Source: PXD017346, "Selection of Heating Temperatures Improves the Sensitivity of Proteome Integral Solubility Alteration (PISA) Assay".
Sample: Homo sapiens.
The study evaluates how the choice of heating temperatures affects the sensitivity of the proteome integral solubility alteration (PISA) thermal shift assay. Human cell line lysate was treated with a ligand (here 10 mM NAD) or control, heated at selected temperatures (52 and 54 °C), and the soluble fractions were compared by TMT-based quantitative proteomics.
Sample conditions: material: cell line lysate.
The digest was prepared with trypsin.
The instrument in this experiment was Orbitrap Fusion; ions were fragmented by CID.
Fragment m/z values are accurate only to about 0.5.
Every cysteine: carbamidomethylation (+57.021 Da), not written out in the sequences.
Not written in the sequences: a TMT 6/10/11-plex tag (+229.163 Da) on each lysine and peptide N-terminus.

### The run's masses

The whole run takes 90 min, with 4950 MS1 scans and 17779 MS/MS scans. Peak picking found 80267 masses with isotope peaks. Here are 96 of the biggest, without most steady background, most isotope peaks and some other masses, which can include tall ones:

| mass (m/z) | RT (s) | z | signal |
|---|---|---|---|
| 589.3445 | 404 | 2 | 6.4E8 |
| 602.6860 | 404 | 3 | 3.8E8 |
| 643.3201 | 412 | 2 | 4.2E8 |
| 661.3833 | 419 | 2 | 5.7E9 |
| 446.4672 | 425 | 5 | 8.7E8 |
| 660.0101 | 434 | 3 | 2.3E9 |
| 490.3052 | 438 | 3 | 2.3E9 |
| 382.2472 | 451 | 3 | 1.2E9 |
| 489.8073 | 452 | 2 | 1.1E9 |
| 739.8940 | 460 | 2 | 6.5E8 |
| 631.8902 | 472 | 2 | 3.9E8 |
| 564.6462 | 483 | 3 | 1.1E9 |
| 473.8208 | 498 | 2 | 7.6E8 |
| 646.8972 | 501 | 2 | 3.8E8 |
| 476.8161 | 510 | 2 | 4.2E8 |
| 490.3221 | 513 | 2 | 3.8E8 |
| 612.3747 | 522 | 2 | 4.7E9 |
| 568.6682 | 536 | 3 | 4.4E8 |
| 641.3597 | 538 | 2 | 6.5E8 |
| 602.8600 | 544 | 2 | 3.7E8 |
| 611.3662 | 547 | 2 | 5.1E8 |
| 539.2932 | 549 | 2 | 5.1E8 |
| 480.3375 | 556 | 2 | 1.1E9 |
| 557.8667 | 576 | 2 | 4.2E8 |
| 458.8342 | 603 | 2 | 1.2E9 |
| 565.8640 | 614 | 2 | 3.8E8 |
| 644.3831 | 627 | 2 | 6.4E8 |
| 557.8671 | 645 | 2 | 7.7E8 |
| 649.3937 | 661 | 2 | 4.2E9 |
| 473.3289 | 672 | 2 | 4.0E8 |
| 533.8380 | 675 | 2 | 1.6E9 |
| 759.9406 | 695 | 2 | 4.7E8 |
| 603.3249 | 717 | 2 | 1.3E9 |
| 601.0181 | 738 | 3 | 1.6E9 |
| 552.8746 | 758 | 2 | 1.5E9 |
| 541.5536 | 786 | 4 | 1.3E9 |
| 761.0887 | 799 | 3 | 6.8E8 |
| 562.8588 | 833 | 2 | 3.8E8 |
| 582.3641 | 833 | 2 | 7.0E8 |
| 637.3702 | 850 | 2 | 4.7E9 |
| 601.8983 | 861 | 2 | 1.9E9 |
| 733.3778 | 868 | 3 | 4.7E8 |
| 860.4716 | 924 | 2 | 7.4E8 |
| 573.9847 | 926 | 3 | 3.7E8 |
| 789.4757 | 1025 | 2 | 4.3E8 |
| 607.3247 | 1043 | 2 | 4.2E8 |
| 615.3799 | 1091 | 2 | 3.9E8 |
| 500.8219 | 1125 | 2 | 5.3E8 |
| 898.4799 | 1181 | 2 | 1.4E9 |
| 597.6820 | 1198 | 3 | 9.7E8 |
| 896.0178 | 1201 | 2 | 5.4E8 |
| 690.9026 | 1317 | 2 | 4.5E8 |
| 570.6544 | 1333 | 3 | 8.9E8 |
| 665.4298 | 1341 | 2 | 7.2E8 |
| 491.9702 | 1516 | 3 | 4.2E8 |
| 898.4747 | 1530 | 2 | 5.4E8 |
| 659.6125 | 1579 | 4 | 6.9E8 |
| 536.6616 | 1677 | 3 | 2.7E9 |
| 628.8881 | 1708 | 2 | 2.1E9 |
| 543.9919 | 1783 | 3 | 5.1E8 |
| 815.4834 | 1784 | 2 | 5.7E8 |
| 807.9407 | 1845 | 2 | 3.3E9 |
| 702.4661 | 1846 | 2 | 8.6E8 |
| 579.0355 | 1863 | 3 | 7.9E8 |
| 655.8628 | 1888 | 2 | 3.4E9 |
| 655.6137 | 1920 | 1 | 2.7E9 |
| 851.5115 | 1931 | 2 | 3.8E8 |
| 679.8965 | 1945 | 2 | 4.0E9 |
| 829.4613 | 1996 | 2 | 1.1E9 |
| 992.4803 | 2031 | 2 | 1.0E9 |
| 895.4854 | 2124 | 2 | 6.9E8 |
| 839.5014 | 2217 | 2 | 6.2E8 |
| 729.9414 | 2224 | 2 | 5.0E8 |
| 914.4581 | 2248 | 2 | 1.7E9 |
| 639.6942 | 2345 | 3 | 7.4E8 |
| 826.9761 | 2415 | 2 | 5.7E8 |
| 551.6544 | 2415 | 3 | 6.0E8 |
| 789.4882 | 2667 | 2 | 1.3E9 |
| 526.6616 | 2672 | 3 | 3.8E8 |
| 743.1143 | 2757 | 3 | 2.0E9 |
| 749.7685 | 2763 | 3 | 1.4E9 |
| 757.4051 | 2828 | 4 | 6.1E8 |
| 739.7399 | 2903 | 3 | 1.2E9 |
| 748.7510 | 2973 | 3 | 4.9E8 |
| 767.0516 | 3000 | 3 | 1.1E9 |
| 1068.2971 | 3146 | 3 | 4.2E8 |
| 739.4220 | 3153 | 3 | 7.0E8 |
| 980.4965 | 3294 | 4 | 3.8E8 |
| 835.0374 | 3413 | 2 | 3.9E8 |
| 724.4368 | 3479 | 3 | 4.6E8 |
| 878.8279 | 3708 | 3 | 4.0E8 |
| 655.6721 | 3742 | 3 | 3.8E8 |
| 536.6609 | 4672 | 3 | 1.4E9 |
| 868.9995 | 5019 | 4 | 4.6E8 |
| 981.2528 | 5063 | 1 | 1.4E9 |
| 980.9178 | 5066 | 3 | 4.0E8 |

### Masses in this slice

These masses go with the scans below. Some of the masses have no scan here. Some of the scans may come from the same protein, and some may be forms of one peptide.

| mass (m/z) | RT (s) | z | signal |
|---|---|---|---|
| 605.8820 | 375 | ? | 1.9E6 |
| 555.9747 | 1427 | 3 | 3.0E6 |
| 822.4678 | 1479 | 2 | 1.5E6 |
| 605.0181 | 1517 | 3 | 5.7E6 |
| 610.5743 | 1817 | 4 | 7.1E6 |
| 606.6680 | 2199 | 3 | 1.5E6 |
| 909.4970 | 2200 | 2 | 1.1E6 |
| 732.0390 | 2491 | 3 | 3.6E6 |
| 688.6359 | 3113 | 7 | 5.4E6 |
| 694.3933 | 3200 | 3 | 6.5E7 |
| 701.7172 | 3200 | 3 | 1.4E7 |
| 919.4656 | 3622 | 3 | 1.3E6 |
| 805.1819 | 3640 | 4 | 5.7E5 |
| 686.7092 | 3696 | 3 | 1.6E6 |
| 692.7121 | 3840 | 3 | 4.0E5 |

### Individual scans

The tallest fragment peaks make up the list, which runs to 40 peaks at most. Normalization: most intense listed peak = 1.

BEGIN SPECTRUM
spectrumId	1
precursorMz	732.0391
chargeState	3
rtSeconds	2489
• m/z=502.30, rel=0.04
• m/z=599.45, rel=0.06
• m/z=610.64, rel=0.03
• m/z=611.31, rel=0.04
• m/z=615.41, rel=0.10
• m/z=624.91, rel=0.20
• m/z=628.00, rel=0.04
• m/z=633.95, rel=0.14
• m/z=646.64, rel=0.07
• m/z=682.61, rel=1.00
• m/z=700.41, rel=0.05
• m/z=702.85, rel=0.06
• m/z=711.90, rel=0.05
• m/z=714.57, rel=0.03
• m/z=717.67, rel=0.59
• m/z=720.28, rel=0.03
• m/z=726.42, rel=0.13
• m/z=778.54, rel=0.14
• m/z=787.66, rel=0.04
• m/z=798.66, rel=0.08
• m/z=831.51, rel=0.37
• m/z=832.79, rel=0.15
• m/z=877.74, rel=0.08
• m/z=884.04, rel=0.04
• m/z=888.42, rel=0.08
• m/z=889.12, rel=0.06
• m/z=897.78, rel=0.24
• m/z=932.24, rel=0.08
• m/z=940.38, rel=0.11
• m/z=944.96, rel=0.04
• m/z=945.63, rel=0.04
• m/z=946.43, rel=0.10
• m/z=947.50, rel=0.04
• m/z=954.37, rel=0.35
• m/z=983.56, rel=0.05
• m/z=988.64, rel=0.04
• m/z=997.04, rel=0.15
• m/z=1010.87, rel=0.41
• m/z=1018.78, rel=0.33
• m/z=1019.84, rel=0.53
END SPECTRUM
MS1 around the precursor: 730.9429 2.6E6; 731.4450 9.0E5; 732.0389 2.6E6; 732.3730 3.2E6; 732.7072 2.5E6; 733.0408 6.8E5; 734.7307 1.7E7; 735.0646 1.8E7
Sequences that fit:
1. GNTLYVYGEDMTPTLLR + a sodium ion in place of a proton (+21.982 Da) (site open) [strong, 90%]
Protein: Negative elongation factor E (NELFE, P18615)
Explained peaks: y5 599.45; b4 615.41; b9^2+ 624.91; b10^2+ 682.61; prec-H2O^3+ 726.42; b5 778.54; y7 831.51; y15^2+ or b14^2+ 897.78; y8 946.43; y8 isotope 947.50; y16^2+ or b15^2+ 954.37; b16^2+ 1010.87

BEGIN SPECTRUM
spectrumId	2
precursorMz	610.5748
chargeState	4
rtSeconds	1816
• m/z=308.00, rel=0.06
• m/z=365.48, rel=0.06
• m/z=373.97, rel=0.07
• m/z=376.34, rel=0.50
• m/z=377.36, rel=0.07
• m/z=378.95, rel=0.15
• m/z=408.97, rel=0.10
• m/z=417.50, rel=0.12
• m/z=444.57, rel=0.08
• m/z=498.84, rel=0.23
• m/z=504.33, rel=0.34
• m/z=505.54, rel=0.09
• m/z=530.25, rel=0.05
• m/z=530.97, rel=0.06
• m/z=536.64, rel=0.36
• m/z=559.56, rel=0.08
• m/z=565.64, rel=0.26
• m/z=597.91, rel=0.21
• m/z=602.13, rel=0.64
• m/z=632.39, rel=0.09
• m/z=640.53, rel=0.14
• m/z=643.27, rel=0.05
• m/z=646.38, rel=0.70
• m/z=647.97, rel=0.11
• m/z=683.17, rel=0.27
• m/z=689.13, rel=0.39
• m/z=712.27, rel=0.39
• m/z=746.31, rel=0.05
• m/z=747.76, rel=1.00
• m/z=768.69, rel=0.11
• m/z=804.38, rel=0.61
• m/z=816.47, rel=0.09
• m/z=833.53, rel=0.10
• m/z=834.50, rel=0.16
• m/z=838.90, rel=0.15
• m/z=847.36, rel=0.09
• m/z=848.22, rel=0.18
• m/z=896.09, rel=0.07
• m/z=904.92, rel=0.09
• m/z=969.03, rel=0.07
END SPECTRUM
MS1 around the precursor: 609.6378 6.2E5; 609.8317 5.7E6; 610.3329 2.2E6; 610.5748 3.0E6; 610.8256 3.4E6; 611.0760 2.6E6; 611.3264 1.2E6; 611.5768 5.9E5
Sequences that fit:
1. LHYIMGDYAEALSNQQK [very strong, 99%]
Protein: Clustered mitochondria protein homolog (CLUH, O75153)
Explained peaks: y4^2+ 373.97; y1 376.34; y1 isotope 377.36; b4^2+ 378.95; y5^2+ 417.50; b5^2+ 444.57; y2 504.33; b7^2+ 530.25; y3 632.39; b3 643.27; b10^2+ 712.27; y4 746.31; b11^2+ 747.76; b12^2+ 804.38; y5-NH3 816.47; y5 833.53; b13^2+ 847.36; b14^2+ 904.92

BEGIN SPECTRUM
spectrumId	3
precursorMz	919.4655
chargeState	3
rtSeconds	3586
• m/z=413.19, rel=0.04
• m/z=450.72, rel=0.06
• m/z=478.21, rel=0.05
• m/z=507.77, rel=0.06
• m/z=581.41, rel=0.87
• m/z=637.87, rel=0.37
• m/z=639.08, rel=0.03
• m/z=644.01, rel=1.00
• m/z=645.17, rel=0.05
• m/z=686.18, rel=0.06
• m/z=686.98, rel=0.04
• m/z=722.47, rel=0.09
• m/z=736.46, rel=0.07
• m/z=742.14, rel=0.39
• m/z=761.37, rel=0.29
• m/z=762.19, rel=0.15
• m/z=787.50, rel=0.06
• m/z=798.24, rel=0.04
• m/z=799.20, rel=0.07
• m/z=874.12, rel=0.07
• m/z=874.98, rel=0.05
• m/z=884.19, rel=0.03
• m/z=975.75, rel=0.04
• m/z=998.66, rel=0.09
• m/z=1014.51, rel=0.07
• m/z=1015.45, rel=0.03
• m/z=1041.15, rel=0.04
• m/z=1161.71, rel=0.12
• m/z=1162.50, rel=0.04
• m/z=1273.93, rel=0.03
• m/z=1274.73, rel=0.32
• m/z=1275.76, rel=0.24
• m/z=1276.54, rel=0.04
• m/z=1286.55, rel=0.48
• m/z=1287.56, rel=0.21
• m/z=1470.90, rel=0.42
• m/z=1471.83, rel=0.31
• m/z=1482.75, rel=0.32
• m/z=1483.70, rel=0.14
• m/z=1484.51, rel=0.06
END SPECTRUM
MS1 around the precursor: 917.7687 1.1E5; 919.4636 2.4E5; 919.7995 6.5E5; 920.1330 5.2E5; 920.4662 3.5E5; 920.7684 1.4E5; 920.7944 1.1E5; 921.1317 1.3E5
Sequences that fit:
1. TFPPDLNFLPVPGEELPEECAR [strong, 90%]
Protein: Clustered mitochondria protein homolog (CLUH, O75153)
Explained peaks: b2 478.21; b7^2+ 507.77; b8^2+ 581.41; b9^2+ 637.87; y11^2+ 644.01; y13^2+ 742.14; y6 761.37; y6 isotope 762.19; b5 787.50; b16^2+ 998.66; b7 1014.51; b7 isotope 1015.45; b8 1161.71; b9 1274.73; b9 isotope 1275.76; y11 1286.55; y11 isotope 1287.56; b11 1470.90; b11 isotope 1471.83; y13 1482.75; y13 isotope 1483.70

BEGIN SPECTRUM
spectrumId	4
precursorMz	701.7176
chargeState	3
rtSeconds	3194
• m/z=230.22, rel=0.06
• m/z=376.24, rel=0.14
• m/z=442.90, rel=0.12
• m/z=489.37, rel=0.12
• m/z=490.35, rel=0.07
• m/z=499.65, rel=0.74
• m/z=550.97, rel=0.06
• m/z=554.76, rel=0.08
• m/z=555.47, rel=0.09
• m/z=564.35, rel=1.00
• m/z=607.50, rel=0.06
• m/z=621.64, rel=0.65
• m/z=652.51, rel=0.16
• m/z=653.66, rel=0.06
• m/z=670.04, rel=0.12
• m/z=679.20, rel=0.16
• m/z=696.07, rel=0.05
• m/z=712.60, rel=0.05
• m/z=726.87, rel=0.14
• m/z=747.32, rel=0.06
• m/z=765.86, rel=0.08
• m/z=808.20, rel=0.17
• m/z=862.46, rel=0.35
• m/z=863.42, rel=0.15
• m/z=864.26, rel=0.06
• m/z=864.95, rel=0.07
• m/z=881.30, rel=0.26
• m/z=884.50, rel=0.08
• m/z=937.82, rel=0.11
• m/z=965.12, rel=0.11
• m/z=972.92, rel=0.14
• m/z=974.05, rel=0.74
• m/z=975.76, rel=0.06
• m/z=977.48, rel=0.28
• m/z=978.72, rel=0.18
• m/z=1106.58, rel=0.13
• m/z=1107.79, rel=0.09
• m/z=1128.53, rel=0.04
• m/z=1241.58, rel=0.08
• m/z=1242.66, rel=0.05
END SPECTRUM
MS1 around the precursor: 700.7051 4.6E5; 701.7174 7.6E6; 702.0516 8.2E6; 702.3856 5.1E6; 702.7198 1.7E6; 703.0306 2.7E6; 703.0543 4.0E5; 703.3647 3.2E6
Sequences that fit: unknown

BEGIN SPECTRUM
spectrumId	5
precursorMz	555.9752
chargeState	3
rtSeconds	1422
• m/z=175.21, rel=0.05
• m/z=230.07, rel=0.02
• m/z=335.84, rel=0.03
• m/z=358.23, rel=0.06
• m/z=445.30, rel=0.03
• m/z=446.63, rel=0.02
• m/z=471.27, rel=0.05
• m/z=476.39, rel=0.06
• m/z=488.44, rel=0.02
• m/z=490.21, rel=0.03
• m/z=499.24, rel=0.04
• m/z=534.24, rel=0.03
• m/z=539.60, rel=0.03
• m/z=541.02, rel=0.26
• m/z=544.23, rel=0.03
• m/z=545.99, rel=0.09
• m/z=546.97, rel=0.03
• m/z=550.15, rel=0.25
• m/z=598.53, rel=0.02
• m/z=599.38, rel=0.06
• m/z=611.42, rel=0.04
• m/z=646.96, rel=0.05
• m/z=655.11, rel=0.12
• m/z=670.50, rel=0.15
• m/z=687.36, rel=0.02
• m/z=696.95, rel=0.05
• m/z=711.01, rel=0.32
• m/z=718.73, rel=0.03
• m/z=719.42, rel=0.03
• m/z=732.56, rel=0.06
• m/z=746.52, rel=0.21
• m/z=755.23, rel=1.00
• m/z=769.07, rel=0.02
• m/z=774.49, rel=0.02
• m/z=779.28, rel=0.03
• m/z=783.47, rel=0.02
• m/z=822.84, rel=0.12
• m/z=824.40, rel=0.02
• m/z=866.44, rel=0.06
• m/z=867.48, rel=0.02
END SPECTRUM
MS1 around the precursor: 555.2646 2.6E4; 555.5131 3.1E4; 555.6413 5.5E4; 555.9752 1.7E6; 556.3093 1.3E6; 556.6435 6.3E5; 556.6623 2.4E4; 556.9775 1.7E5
Sequences that fit: unidentified

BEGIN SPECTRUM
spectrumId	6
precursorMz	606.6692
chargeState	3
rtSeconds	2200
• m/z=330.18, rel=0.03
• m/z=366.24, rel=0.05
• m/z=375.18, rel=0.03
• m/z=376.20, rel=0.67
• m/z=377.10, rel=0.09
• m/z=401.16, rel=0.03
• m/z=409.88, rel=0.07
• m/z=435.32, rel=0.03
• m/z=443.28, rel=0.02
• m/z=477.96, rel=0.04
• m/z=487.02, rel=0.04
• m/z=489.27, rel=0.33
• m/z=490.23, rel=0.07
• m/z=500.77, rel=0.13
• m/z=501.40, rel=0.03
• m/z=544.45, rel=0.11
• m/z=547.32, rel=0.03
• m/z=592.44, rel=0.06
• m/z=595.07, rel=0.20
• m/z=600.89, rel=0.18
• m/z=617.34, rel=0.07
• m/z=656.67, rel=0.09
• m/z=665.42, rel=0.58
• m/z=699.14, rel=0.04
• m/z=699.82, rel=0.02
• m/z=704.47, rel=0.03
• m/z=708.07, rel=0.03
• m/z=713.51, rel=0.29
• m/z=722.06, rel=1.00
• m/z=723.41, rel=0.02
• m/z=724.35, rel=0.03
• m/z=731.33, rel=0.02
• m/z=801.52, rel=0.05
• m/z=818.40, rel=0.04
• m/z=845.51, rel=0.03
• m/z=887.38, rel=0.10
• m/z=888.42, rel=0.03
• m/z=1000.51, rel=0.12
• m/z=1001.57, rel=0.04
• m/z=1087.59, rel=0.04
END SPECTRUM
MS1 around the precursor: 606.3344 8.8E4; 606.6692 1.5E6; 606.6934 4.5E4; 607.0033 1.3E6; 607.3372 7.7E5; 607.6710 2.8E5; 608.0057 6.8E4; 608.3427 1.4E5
Sequences that fit:
1. EMFSYLSNQIK [very strong, 99%]
Protein: O-phosphoseryl-tRNA(Sec) selenium transferase (SEPSECS, Q9HD40)
Explained peaks: y4^2+ 366.24; y1 376.20; y1 isotope 377.10; y5^2+ 409.88; b5-H2O^2+ 435.32; y2 489.27; b2 490.23; b6^2+ 500.77; b7^2+ 544.45; prec-H2O^3+ 600.89; y3 617.34; b10^2+ 722.06; b4 724.35; y4 731.33; y5 818.40; b5 887.38; b5 isotope 888.42; b6 1000.51; b6 isotope 1001.57; b7 1087.59

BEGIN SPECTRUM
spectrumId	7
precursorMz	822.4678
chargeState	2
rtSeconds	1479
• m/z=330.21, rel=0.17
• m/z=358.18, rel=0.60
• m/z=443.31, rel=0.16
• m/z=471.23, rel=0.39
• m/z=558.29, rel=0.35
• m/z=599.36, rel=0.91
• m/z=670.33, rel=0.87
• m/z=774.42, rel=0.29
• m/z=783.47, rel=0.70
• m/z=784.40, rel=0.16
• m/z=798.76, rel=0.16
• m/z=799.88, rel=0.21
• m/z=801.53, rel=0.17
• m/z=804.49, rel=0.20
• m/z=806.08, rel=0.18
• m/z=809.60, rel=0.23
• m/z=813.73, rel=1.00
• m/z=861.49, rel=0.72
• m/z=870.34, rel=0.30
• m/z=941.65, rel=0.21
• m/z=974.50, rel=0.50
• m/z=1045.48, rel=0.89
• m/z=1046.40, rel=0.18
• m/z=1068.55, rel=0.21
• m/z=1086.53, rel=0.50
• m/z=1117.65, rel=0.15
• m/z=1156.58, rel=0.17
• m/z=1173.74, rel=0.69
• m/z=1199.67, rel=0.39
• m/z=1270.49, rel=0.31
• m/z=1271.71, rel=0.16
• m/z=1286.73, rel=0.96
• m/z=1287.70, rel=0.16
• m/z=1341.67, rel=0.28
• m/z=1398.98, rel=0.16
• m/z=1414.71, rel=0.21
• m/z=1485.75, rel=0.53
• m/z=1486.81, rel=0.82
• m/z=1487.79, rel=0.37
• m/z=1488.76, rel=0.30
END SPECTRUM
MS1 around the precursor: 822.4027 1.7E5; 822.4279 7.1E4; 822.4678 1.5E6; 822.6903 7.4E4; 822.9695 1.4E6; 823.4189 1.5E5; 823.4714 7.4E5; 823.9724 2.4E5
Sequences that fit:
1. QLQALSSELAQAR [very strong, 99%]
Protein: Radixin (RDX, P35241)
Explained peaks: a1 330.21; b1 358.18; a2 443.31; b2 471.23; y5 558.29; b3 599.36; b4 670.33; y7 774.42; b5 783.47; b5 isotope 784.40; prec-H2O^2+ 813.73; y8 861.49; y9 974.50; y10 1045.48; y10 isotope 1046.40; b8-H2O 1068.55; b8 1086.53; y11-NH3 1156.58; y11 1173.74; b9 1199.67; y12 1286.73; y12 isotope 1287.70

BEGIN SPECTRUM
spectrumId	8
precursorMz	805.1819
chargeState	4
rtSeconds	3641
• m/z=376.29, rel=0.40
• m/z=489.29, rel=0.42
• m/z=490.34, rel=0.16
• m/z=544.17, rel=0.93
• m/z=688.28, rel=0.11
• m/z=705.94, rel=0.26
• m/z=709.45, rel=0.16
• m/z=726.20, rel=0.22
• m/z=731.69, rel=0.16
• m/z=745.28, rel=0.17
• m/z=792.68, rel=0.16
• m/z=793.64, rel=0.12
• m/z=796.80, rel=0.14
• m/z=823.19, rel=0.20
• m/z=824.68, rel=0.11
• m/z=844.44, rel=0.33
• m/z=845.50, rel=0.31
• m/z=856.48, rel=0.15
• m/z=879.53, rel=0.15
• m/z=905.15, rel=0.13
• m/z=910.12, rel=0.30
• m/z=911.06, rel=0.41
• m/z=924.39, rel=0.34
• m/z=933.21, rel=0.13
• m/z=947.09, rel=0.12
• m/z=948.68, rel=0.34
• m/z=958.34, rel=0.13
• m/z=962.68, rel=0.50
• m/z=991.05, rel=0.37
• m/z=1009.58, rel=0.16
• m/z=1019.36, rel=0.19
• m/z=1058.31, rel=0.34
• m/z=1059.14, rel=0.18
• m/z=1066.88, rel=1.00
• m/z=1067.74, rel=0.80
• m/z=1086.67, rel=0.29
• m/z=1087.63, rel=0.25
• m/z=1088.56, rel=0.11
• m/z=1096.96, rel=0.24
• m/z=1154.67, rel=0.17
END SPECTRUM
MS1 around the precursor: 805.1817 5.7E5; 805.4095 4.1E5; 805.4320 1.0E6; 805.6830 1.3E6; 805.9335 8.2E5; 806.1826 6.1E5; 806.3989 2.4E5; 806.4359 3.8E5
Sequences that fit:
1. ITPFGVNQPGPYIMYTTVDANGYLK [strong, 90%]
Protein: T-cell immunomodulatory protein (ITFG1, Q8TB96)
Explained peaks: y1 376.29; y2 489.29; y2 isotope 490.34; b4 688.28; y4 709.45; b5 745.28; y5 823.19; b6 844.44; b7 958.34; y7 1009.58; y17^2+ 1066.88; b8 1086.67; b8 isotope 1087.63

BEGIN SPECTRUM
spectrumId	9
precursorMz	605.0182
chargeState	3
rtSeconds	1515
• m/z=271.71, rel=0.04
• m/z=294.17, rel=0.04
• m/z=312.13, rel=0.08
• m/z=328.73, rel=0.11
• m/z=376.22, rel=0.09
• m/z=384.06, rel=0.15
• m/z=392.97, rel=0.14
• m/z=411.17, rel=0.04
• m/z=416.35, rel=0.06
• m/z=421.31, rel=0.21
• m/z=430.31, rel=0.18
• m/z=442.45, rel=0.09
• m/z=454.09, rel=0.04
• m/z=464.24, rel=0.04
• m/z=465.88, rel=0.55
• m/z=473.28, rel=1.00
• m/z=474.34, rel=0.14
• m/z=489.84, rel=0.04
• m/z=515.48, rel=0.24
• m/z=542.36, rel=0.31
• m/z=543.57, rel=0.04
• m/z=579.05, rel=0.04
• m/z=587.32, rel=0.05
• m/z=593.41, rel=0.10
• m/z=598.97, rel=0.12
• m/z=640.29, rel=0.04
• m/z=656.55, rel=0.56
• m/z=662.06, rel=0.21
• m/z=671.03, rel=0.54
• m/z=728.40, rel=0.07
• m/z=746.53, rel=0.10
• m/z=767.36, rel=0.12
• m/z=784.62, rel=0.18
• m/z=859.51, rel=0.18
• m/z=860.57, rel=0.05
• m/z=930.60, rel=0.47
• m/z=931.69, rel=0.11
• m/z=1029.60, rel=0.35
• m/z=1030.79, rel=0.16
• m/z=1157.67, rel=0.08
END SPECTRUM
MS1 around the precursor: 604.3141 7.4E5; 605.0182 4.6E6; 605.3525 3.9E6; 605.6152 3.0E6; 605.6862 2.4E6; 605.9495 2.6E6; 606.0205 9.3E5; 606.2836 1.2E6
Sequences that fit:
1. SVWGSLAVQNS(-18.01)PK [strong, 90%]
Protein: Negative elongation factor E (NELFE, P18615)
Explained peaks: y3^2+ 271.71; y4^2+ 328.73; y1 376.22; y5^2+ 392.97; b2 416.35; b6-H2O^2+ 421.31; b6^2+ 430.31; y6^2+ 442.45; b7^2+ 465.88; y2 473.28; y2 isotope 474.34; b8^2+ 515.48; y3 542.36; y4 656.55; b11-H2O^2+ 662.06; b11^2+ 671.03; b5-H2O 728.40; b5 746.53; y5-NH3 767.36; y5 784.62; b6 859.51; b6 isotope 860.57; b7 930.60; b7 isotope 931.69; b8 1029.60; b8 isotope 1030.79; b9 1157.67

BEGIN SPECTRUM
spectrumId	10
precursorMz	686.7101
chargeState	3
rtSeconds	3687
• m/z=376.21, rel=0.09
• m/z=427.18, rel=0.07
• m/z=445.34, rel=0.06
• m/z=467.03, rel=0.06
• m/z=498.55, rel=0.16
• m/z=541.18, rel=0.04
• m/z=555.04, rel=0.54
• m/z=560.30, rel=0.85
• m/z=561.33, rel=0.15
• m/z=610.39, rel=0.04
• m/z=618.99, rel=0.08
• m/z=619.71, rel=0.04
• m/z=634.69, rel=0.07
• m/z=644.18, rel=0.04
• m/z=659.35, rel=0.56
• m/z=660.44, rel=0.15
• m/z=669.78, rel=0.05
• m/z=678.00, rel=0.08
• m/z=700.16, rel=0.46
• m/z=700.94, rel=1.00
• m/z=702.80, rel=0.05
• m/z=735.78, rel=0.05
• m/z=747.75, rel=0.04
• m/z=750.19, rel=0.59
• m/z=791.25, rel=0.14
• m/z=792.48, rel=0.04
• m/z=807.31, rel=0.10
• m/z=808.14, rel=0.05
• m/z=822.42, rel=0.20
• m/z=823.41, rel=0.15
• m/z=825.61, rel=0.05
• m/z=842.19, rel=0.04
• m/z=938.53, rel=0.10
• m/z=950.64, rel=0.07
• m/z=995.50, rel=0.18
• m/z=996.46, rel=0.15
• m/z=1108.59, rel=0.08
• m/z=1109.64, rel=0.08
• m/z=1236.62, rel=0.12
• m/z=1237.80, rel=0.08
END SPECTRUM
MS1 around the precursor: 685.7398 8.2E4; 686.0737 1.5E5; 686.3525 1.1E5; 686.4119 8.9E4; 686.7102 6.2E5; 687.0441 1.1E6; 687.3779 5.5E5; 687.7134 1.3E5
Sequences that fit:
1. EVWFFGLQYVDS(-18.01)K [strong, 85%]
Protein: Radixin (RDX, P35241)
Explained peaks: y1 376.21; y2-H2O 427.18; y2 445.34; b6^2+ 498.55; b7^2+ 555.04; y3 560.30; y3 isotope 561.33; b8^2+ 618.99; b3 644.18; y4 659.35; y4 isotope 660.44; b9^2+ 700.16; b10^2+ 750.19; b4 791.25; b11^2+ 807.31; y5 822.42; b5 938.53; b6 995.50; b7 1108.59; b8 1236.62; b8 isotope 1237.80

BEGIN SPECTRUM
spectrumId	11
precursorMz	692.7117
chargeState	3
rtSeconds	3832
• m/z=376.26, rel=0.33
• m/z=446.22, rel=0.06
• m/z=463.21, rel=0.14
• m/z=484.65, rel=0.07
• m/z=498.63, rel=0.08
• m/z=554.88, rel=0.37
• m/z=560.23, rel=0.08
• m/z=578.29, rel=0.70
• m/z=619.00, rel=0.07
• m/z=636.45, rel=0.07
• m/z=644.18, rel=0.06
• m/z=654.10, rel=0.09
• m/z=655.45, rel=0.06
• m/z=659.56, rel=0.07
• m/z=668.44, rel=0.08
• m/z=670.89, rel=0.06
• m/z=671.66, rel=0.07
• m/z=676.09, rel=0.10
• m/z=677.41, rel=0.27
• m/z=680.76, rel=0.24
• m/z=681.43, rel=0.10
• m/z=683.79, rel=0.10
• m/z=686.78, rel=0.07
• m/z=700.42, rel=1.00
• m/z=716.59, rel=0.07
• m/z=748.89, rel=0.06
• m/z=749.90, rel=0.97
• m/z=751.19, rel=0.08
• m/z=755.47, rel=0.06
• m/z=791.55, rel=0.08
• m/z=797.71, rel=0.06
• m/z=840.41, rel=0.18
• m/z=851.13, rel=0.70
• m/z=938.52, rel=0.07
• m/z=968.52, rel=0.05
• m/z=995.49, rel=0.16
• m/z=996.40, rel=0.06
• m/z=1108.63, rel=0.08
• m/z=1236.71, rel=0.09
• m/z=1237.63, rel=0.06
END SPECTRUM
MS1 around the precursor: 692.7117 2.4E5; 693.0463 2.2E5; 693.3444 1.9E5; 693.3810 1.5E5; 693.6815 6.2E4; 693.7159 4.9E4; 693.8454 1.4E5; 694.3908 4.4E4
Relative to scan 10, the neutral mass is about 18.00 Da heavier. The peaks in common include that scan's b6, b7, b7^2+, b8, b8^2+, b9^2+, b10^2+ and y1. Shifted by that mass: scan 10's y2 to 463.21, y3 to 578.29, y4 to 677.41, y5 to 840.41.
Sequences that fit:
1. EVWFFGLQYVDSK [very strong, 99%]
Protein: Radixin (RDX, P35241)
Explained peaks: y1 376.26; y2-NH3 446.22; y2 463.21; y6^2+ 484.65; b7^2+ 554.88; y3-H2O 560.23; y3 578.29; b8^2+ 619.00; y4 677.41; prec-H2O^3+ 686.78; b9^2+ 700.42; b10^2+ 749.90; b4 791.55; y5 840.41; b12^2+ 851.13; b5 938.52; y6 968.52; b6 995.49; b6 isotope 996.40; b7 1108.63; b8 1236.71; b8 isotope 1237.63

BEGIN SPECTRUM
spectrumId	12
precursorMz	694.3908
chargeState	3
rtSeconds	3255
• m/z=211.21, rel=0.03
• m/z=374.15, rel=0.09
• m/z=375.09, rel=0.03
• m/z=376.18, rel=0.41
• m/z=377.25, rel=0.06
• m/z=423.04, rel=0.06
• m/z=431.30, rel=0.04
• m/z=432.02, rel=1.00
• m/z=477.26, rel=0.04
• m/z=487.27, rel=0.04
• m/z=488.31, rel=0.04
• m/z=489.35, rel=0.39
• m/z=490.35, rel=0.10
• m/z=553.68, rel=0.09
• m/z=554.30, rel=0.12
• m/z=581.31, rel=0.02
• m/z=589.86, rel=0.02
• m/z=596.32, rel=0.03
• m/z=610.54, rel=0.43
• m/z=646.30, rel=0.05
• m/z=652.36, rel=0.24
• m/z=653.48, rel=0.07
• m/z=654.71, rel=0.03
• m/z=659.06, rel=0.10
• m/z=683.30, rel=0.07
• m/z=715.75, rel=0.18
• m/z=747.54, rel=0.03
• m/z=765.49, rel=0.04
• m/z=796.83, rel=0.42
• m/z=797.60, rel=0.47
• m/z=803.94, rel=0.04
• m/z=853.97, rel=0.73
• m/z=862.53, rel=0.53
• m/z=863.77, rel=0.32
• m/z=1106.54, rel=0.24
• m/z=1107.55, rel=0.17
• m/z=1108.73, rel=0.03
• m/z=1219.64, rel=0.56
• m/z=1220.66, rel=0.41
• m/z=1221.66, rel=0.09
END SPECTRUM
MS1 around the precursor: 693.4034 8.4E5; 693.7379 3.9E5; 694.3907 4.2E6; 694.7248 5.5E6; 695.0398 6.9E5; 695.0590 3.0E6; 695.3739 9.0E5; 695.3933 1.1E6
Sequences that fit:
1. LFQEDDEIPLYLK [very strong, 99%]
Protein: Cytochrome c oxidase subunit 7A2, mitochondrial (COX7A2, P14406)
Explained peaks: b4^2+ or y4-H2O^2+ 374.15; y1 376.18; y1 isotope 377.25; y5^2+ or b5^2+ 432.02; y6^2+ 488.31; y2 489.35; b7^2+ 553.68; y8^2+ or b8^2+ 610.54; y3 652.36; y3 isotope 653.48; b9^2+ or y9-H2O^2+ 659.06; b10^2+ 715.75; y4 765.49; b11^2+ or y11^2+ 796.83; y5 862.53; b7 1106.54; b7 isotope 1107.55; b8 or y8 1219.64

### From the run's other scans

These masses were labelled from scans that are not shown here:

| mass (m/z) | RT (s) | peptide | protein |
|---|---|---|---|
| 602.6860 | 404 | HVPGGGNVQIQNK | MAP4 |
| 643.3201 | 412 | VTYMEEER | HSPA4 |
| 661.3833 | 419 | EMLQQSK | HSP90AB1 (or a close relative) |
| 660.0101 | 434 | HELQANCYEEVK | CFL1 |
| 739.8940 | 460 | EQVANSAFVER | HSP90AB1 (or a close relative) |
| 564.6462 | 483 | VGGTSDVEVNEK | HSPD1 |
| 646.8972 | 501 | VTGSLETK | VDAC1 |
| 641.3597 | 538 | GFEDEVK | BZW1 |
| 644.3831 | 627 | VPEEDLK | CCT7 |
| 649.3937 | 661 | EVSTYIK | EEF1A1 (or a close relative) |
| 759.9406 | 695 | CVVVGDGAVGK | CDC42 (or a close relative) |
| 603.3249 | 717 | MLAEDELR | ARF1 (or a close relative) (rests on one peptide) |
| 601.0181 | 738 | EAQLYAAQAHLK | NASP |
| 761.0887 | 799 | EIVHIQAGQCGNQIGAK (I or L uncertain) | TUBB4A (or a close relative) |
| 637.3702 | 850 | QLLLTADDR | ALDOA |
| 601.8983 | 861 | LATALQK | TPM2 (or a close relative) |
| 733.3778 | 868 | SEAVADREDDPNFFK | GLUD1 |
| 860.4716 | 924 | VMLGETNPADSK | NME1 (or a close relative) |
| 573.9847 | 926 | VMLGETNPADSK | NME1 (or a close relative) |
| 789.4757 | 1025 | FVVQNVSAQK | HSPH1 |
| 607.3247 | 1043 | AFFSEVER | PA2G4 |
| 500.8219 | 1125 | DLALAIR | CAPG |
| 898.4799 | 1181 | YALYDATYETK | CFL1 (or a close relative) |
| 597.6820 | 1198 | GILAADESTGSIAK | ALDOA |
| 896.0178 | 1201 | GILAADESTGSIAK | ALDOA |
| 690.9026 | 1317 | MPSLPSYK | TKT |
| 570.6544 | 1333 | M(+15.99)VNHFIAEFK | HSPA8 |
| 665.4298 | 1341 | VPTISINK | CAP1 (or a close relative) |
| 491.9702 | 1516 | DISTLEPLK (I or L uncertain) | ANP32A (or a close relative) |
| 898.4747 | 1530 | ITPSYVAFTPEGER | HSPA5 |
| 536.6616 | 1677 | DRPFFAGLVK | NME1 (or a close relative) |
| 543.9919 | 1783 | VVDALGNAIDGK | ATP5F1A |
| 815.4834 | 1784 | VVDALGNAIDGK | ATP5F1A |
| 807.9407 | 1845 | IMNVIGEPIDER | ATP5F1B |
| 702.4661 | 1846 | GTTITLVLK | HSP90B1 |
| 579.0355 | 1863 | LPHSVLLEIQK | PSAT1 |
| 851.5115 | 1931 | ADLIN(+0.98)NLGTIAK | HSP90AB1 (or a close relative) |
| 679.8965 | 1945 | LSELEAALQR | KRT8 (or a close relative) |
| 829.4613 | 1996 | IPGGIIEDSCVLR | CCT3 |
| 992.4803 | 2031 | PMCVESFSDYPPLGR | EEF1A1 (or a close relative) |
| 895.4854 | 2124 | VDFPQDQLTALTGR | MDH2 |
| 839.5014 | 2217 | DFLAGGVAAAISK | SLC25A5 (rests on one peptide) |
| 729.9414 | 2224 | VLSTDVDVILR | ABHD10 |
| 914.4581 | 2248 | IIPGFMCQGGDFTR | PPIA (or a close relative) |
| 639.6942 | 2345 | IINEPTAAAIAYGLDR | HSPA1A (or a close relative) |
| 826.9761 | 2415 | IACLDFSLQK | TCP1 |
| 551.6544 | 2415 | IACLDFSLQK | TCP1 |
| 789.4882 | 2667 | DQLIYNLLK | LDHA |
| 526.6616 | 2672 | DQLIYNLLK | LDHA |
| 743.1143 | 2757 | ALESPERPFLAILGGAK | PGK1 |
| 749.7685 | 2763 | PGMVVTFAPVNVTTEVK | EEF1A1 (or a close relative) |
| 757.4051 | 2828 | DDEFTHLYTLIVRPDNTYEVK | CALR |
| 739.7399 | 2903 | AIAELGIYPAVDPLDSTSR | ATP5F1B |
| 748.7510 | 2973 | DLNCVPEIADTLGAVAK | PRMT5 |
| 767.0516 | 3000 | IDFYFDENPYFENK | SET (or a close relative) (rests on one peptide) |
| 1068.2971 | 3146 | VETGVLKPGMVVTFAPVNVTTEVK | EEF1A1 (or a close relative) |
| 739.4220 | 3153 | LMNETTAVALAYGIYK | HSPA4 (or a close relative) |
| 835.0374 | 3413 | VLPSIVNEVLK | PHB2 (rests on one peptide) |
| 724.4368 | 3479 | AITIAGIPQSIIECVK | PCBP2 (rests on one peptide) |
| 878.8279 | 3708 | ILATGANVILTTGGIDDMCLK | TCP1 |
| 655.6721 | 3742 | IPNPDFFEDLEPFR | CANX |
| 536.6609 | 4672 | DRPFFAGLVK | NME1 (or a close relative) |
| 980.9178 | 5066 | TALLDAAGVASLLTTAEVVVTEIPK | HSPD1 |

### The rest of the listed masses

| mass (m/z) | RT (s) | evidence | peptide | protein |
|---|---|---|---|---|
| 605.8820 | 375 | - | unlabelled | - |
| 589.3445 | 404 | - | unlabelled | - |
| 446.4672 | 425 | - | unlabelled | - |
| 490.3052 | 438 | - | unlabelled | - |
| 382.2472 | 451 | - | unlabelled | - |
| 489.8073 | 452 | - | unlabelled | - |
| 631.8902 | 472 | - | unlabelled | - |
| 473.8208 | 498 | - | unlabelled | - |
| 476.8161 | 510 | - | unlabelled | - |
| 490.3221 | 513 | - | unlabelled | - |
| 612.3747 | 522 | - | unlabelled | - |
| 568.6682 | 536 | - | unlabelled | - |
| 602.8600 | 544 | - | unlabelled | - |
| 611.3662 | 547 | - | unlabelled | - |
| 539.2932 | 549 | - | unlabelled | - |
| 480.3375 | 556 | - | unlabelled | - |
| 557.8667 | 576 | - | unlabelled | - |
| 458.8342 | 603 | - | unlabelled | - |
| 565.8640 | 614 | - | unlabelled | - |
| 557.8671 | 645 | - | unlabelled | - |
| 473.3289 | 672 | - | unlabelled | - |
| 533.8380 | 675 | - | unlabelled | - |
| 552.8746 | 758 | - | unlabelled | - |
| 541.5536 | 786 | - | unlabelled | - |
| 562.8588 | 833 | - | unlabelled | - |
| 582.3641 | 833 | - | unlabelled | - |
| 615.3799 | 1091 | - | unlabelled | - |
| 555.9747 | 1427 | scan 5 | unlabelled | - |
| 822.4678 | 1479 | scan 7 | QLQALSSELAQAR | RDX |
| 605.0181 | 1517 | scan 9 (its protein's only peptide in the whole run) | SVWGSLAVQNS(-18.01)PK | NELFE (rests on one peptide) |
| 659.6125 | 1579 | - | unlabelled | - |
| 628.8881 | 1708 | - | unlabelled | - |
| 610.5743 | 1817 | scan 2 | LHYIMGDYAEALSNQQK | CLUH |
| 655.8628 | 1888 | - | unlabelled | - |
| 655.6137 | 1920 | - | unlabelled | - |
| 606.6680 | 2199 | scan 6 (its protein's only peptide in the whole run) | EMFSYLSNQIK | SEPSECS (rests on one peptide) |
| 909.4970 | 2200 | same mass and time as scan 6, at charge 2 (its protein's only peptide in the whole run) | EMFSYLSNQIK | SEPSECS (rests on one peptide) |
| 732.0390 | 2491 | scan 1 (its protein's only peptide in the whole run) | GNTLYVYGEDMTPTLLR + a sodium ion in place of a proton (+21.982 Da) (site open) | NELFE (rests on one peptide) |
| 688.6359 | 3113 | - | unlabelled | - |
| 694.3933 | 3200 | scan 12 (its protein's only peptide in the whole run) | LFQEDDEIPLYLK | COX7A2 (rests on one peptide) |
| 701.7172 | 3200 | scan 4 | unlabelled | - |
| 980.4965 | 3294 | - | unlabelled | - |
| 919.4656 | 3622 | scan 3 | TFPPDLNFLPVPGEELPEECAR | CLUH |
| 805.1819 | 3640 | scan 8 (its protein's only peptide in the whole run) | ITPFGVNQPGPYIMYTTVDANGYLK | ITFG1 (rests on one peptide) |
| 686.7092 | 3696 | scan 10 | EVWFFGLQYVDS(-18.01)K | RDX |
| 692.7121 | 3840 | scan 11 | EVWFFGLQYVDSK | RDX |
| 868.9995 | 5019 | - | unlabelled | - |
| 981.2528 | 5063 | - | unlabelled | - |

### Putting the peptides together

- Scans 1 and 9: 2 peptides of Negative elongation factor E (NELFE, P18615). These scans cover residues 261-277 and 343-355 of its 380 residues.
- Scans 2 and 3: 2 peptides of Clustered mitochondria protein homolog (CLUH, O75153). These scans cover residues 569-590 and 1029-1045 of its 1309 residues.
- Scans 7, 10 and 11: 2 peptides of Radixin (RDX, P35241). These scans cover residues 41-53 and 527-539 of its 583 residues.